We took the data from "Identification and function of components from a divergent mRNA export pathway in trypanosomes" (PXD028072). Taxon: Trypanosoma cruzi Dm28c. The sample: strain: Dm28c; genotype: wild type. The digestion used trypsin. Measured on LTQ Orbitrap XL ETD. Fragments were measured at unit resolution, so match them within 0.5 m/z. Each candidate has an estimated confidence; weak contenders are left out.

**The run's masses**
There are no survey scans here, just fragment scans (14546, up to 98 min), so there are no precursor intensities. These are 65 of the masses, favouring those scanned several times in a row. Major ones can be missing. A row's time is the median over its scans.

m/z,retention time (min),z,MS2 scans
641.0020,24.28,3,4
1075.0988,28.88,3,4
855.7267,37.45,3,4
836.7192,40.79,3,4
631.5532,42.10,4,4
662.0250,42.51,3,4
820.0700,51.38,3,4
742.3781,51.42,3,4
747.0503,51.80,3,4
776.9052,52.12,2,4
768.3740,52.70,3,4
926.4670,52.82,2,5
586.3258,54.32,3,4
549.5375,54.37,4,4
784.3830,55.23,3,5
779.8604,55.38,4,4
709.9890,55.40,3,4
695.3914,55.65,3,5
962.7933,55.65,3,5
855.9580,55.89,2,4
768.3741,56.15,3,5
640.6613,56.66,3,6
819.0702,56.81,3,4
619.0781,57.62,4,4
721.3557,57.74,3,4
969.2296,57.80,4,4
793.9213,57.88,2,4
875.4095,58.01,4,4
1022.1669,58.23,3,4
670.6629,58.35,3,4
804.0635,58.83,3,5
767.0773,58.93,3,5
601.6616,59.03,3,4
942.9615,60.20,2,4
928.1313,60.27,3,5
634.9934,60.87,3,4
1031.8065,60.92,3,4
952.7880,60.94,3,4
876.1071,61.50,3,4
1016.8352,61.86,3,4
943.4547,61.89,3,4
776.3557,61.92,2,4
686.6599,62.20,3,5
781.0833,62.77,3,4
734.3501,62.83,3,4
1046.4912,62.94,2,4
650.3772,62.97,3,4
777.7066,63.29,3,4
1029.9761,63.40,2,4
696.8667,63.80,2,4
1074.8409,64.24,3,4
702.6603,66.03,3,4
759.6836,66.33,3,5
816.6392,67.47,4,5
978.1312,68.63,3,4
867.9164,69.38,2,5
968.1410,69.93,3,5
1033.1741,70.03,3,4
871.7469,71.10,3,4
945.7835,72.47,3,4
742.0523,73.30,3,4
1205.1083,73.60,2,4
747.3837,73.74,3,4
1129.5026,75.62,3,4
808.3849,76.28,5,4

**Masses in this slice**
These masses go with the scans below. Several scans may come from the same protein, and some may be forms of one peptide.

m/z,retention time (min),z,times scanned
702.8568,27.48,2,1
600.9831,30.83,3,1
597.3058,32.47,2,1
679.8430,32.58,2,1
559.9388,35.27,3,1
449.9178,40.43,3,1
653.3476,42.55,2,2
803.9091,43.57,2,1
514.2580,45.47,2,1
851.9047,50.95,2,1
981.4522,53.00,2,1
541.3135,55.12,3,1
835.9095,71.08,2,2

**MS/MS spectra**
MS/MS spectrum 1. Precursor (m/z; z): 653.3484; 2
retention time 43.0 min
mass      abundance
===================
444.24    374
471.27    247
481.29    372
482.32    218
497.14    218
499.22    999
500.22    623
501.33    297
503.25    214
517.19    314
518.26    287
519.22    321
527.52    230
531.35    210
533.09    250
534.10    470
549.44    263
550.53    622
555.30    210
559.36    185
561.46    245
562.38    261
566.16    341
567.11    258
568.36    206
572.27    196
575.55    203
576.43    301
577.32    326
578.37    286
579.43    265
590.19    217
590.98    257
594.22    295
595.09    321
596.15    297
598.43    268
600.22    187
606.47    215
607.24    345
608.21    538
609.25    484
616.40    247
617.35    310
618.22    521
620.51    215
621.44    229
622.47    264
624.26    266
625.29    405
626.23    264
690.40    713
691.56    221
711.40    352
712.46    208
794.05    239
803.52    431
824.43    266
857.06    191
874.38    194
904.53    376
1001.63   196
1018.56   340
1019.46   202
Interpretation: STVNTIESVVEK
Estimated confidence: 0.99
Protein: Retrotransposon hot spot (RHS) protein (TCDM_01563, V5B8N1)
Fragment assignments: 503.25 is b_5, 559.36 is y_10^2, 561.46 is y_5, 598.43 is b_6-H2O, 616.40 is b_6, 690.40 is y_6, 691.56 is y_6+i, 803.52 is y_7, 904.53 is y_8, 1018.56 is y_9, 1019.46 is y_9+i

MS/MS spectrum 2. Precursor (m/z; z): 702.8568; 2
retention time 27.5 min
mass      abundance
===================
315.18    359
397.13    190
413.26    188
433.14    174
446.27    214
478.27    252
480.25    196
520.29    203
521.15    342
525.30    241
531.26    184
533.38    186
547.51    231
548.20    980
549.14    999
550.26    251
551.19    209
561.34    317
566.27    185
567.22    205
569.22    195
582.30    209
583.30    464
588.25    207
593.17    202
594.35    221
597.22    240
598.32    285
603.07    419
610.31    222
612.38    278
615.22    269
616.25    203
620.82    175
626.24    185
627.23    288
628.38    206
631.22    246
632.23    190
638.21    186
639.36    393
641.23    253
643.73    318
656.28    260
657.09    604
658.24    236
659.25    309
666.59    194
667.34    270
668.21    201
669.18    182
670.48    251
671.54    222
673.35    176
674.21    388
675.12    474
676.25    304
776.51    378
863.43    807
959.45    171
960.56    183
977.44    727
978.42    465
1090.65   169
Interpretation: LSNLNSSQDTAVR
Estimated confidence: 0.99
Protein: Regulator of nonsense transcripts 1 (TCDM_09086, V5B6D8)
Fragment assignments: 315.18 is b_3, 446.27 is y_4, 525.30 is b_5-NH3, 561.34 is y_5, 603.07 is y_11^2, 612.38 is b_6-NH3, 776.51 is y_7, 863.43 is y_8, 959.45 is b_9, 977.44 is y_9, 978.42 is y_9+i, 1090.65 is y_10

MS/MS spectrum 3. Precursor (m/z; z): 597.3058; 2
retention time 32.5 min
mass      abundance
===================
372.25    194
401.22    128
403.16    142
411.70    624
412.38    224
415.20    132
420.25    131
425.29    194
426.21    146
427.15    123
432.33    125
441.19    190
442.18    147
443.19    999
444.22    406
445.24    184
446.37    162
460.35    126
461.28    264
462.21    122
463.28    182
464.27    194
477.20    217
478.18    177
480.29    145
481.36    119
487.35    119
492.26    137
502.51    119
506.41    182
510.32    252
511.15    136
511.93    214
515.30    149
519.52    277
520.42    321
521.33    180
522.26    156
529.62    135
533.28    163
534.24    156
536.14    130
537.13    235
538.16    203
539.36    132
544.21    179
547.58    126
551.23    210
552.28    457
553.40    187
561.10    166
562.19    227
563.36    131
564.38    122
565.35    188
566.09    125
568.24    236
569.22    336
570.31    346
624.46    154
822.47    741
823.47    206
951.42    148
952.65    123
Interpretation: ELEPTSGYVAK
Estimated confidence: 0.99
Protein: ABC transporter (TCDM_05370, V5DFD4)
Fragment assignments: 372.25 is b_3, 411.70 is y_8^2, 441.19 is a_4, 480.29 is y_4, 537.13 is y_5, 552.28 is b_5-H2O, 553.40 is b_5-H2O+i, 570.31 is b_5, 624.46 is y_6, 822.47 is y_8, 823.47 is y_8+i, 951.42 is y_9

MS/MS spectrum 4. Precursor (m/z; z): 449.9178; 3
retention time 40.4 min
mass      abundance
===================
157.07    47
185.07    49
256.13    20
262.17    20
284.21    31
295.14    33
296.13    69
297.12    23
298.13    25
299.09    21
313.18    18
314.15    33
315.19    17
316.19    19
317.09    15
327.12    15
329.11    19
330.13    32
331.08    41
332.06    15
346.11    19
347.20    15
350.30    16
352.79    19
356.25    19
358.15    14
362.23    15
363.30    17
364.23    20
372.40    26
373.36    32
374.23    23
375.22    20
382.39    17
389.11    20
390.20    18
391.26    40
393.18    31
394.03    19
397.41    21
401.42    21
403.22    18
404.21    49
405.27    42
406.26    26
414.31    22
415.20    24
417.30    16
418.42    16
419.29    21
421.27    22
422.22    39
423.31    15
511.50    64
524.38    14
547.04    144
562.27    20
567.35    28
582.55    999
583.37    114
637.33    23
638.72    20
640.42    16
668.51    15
Interpretation: ALAALDAVEYRR
Estimated confidence: 0.99
Protein: Glycosomal membrane protein (TCDM_14211, V5BEE7)
Fragment assignments: 185.07 is b_2, 256.13 is b_3, 331.08 is y_2, 397.41 is y_6^2, 547.04 is y_9^2, 582.55 is y_10^2

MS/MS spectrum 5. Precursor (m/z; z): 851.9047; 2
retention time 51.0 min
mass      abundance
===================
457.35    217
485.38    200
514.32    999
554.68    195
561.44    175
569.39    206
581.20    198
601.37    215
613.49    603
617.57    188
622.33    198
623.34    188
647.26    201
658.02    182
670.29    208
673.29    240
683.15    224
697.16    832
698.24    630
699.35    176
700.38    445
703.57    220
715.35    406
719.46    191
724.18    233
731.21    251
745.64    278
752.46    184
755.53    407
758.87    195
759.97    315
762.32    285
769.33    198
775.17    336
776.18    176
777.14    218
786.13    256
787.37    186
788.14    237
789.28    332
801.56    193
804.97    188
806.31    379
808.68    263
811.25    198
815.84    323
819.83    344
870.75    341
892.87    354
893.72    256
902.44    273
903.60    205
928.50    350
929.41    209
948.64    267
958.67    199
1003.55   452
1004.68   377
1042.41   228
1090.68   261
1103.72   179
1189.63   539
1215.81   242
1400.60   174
Interpretation: DASDVLVTM[Oxidation]AAVGYM[Oxidation]K
Estimated confidence: 0.99
Protein: Glycosomal membrane protein (TCDM_14211, V5BEE7)
Fragment assignments: 457.35 is y_3, 514.32 is y_4, 601.37 is b_6, 613.49 is y_5, 658.02 is y_12^2, 700.38 is b_7, 715.35 is y_13^2, 755.53 is y_7, 801.56 is b_8, 902.44 is y_8, 948.64 is b_9, 1003.55 is y_9, 1090.68 is b_11, 1189.63 is b_12, 1215.81 is y_11

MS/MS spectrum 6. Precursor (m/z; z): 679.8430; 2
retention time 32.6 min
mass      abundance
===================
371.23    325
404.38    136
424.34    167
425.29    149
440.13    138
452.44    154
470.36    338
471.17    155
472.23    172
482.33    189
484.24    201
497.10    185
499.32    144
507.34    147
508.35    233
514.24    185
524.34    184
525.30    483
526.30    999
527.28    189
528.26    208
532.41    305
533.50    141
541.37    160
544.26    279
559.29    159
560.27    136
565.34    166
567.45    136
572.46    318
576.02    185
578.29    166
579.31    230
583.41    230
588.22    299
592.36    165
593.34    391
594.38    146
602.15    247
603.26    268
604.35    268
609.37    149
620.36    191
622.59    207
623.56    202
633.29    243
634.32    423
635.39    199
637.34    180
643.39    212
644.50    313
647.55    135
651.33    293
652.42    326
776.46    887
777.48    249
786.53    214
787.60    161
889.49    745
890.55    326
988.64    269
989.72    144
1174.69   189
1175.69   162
Interpretation: LAGEVLDEQEQK
Estimated confidence: 0.99
Protein: Regulator of nonsense transcripts 1 (TCDM_09086, V5B6D8)
Fragment assignments: 371.23 is b_4, 404.38 is y_3, 470.36 is b_5, 532.41 is y_4, 533.50 is y_4+i, 565.34 is b_6-H2O, 583.41 is b_6, 643.39 is y_5-H2O, 776.46 is y_6, 777.48 is y_6+i, 889.49 is y_7, 890.55 is y_7+i, 988.64 is y_8, 989.72 is y_8+i, 1174.69 is y_10, 1175.69 is y_10+i

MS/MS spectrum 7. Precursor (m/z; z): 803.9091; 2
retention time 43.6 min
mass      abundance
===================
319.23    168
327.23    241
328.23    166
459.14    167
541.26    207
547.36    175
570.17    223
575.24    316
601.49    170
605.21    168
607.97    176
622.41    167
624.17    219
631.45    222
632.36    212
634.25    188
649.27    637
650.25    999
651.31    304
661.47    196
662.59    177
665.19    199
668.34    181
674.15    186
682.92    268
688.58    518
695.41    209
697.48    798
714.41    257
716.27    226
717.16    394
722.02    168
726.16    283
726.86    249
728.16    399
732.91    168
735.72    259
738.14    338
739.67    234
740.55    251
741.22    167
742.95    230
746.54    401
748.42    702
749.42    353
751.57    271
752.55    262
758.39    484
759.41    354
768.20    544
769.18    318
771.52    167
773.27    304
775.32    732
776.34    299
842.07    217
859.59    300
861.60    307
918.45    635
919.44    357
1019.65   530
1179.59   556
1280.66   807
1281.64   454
Interpretation: NVITC[Carbamidomethyl]TGLSNDITAK
Estimated confidence: 0.99
Protein: L-2-hydroxyglutarate dehydrogenase, mitochondrial (TCDM_03536, V5DK53)
Fragment assignments: 319.23 is y_3, 327.23 is b_3, 547.36 is y_5, 570.17 is b_5-H2O, 661.47 is y_6, 697.48 is y_13^2, 746.54 is b_7, 748.42 is y_7, 749.42 is y_7+i, 859.59 is b_8, 861.60 is y_8, 918.45 is y_9, 919.44 is y_9+i, 1019.65 is y_10, 1179.59 is y_11, 1280.66 is y_12, 1281.64 is y_12+i

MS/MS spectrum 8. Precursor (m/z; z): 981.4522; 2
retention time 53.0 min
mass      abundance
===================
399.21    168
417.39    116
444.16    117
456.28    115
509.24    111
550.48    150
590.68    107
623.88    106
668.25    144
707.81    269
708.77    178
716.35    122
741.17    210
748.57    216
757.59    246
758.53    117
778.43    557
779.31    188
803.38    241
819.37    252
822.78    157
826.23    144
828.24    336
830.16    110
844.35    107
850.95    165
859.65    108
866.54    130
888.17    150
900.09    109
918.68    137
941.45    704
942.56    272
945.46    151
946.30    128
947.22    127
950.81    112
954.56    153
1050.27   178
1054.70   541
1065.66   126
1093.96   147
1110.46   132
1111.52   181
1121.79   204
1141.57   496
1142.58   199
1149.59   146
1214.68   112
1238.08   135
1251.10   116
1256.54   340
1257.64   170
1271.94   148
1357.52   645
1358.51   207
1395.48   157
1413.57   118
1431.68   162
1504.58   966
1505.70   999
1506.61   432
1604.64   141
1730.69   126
Interpretation: IGTSVFTDSLYNDEDASK
Estimated confidence: 0.90
Protein: Uncharacterized protein (TCDM_02918, V5DLN7)
Fragment assignments: 778.43 is y_7, 779.31 is y_7+i, 803.38 is b_8-H2O, 941.45 is y_8, 942.56 is y_8+i, 1054.70 is y_9, 1141.57 is y_10, 1142.58 is y_10+i, 1256.54 is y_11, 1257.64 is y_11+i, 1357.52 is y_12, 1358.51 is y_12+i, 1413.57 is b_13, 1504.58 is y_13, 1505.70 is y_13+i

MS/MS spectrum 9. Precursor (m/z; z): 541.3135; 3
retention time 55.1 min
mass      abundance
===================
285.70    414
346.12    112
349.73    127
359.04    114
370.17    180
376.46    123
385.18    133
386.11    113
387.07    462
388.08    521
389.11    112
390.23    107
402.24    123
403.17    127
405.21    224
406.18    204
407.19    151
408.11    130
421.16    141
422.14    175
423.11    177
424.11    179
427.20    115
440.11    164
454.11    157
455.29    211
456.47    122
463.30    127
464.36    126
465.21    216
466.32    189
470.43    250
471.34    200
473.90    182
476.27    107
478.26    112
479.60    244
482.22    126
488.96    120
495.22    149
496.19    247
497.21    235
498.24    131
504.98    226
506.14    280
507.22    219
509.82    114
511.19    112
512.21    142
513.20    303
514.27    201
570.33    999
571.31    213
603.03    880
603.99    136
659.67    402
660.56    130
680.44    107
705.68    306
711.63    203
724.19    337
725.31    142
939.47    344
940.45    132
Interpretation: LVVAANELEIPAVQR
Estimated confidence: 0.98
Protein: L-2-hydroxyglutarate dehydrogenase, mitochondrial (TCDM_03536, V5DK53)
Fragment assignments: 285.70 is y_5^2, 402.24 is y_3, 463.30 is y_8^2, 470.43 is b_9^2, 570.33 is y_5, 571.31 is y_5+i, 705.68 is y_13^2, 724.19 is b_14^2, 939.47 is b_9, 940.45 is b_9+i

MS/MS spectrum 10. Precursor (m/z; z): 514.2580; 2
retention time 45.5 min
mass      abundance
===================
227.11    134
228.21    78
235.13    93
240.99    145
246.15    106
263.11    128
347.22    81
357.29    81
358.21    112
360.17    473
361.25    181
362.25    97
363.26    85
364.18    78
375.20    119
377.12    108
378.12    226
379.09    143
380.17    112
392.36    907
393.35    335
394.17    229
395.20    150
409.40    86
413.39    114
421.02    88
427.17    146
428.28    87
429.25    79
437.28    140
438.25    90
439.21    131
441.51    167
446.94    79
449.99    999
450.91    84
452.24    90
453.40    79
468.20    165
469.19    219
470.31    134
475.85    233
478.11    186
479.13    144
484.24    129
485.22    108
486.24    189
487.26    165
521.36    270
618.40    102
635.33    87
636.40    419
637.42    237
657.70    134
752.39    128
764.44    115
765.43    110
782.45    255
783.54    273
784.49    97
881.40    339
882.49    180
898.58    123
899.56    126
Interpretation: [Acetyl]-SDFDKFVK
Estimated confidence: 0.99
Protein: Glycosomal membrane protein (TCDM_14211, V5BEE7)
Fragment assignments: 227.11 is b_2-H2O, 246.15 is y_2, 392.36 is b_3 or y_6^2, 449.99 is y_7^2, 521.36 is y_4, 618.40 is b_5-NH3 or y_5-H2O, 635.33 is b_5, 636.40 is y_5, 764.44 is b_6-H2O, 782.45 is b_6, 783.54 is y_6, 784.49 is y_6+i, 881.40 is b_7, 882.49 is b_7+i, 898.58 is y_7

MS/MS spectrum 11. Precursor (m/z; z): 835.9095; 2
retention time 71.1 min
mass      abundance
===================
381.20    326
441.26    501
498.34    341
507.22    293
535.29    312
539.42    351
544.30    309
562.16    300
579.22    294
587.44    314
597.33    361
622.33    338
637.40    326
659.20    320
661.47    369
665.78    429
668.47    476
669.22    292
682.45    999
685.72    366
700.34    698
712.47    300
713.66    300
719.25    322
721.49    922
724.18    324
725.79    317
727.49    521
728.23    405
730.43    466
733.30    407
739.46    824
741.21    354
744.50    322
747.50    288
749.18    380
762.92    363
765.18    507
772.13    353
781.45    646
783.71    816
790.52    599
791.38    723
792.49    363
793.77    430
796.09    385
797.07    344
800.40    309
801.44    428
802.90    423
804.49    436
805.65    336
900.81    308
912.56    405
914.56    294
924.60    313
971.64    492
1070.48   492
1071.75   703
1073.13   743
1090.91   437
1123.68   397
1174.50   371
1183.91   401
Compared with scan 5, this peptide measures about 31.99 Da lighter. Shared peaks include that scan's b_7 and b_8. Shifted by that mass: that scan's y_9 to 971.64, y_11 to 1183.91.
Interpretation: DASDVLVTMAAVGYMK
Estimated confidence: 0.99
Protein: Glycosomal membrane protein (TCDM_14211, V5BEE7)
Fragment assignments: 441.26 is y_3, 498.34 is y_4, 579.22 is y_5-H2O, 597.33 is y_5, 668.47 is y_6, 700.34 is b_7, 739.46 is y_7, 801.44 is b_8, 914.56 is b_9-H2O, 971.64 is y_9, 1070.48 is y_10, 1183.91 is y_11

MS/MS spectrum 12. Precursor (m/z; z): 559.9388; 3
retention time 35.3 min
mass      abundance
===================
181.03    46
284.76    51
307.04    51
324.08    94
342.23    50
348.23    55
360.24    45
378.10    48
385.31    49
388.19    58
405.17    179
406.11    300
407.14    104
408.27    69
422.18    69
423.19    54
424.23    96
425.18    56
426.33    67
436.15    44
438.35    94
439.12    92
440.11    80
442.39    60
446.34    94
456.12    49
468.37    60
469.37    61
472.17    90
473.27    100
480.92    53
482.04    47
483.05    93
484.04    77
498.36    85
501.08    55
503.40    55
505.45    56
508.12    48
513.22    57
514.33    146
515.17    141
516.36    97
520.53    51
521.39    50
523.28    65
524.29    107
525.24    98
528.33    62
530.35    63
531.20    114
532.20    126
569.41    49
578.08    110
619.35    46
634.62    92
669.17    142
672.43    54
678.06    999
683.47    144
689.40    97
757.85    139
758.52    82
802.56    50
Interpretation: YC[Carbamidomethyl]SINTHLGIEQSR
Estimated confidence: 0.98
Protein: non-specific serine/threonine protein kinase (C4B63_111g39, A0A2V2URP5)
Fragment assignments: 324.08 is b_2, 524.29 is b_4, 578.08 is y_10^2, 634.62 is y_11^2, 678.06 is y_12^2, 689.40 is y_6, 757.85 is y_13^2, 802.56 is y_7

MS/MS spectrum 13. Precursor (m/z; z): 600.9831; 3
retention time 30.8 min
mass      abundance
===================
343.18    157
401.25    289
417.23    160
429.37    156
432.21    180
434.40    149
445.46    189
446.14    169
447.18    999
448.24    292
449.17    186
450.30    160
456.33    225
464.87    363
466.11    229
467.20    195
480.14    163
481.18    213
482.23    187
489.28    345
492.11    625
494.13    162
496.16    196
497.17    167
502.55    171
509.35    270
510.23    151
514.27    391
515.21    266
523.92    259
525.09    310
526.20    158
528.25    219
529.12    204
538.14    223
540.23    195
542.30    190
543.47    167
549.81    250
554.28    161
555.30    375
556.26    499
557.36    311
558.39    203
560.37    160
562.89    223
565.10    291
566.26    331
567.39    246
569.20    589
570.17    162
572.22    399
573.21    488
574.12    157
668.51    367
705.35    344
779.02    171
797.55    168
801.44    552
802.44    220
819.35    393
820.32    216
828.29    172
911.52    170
Interpretation: KVIEVVENANTDGPSTK
Estimated confidence: 0.99
Protein: L-2-hydroxyglutarate dehydrogenase, mitochondrial (TCDM_03536, V5DK53)
Fragment assignments: 432.21 is y_4, 456.33 is b_8^2, 489.28 is y_5, 492.11 is b_9^2, 668.51 is b_6, 705.35 is y_7, 797.55 is b_7, 819.35 is y_8, 820.32 is y_8+i, 911.52 is b_8

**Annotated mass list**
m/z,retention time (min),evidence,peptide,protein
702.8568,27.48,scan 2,LSNLNSSQDTAVR,Regulator of nonsense transcripts 1 (V5B6D8)
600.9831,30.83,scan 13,KVIEVVENANTDGPSTK,"L-2-hydroxyglutarate dehydrogenase, mitochondrial (V5DK53)"
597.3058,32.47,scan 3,ELEPTSGYVAK,ABC transporter (V5DFD4)
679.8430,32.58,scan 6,LAGEVLDEQEQK,Regulator of nonsense transcripts 1 (V5B6D8)
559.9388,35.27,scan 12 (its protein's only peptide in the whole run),YC[Carbamidomethyl]SINTHLGIEQSR,non-specific serine/threonine protein kinase (A0A2V2URP5) (rests on one peptide)
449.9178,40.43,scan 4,ALAALDAVEYRR,Glycosomal membrane protein (V5BEE7)
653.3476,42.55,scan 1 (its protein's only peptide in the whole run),STVNTIESVVEK,Retrotransposon hot spot (RHS) protein (V5B8N1) (rests on one peptide)
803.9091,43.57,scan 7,NVITC[Carbamidomethyl]TGLSNDITAK,"L-2-hydroxyglutarate dehydrogenase, mitochondrial (V5DK53)"
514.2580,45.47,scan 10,[Acetyl]-SDFDKFVK,Glycosomal membrane protein (V5BEE7)
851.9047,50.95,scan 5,DASDVLVTM[Oxidation]AAVGYM[Oxidation]K,Glycosomal membrane protein (V5BEE7)
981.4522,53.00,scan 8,IGTSVFTDSLYNDEDASK,Uncharacterized protein (V5DLN7)
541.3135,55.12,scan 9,LVVAANELEIPAVQR,"L-2-hydroxyglutarate dehydrogenase, mitochondrial (V5DK53)"
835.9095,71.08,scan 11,DASDVLVTMAAVGYMK,Glycosomal membrane protein (V5BEE7)

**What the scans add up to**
- Scans 2 and 6: 2 peptides of Regulator of nonsense transcripts 1 (TCDM_09086, V5B6D8). These scans cover residues 400-412 and 518-529 of its 859 residues.
- Scans 4, 5, 10 and 11: 3 peptides of Glycosomal membrane protein (TCDM_14211, V5BEE7). These scans cover residues 2-9, 30-41 and 173-188 of its 218 residues.
- Scans 7, 9 and 13: 3 peptides of L-2-hydroxyglutarate dehydrogenase, mitochondrial (TCDM_03536, V5DK53). These scans cover residues 145-159, 271-285 and 466-482 of its 520 residues.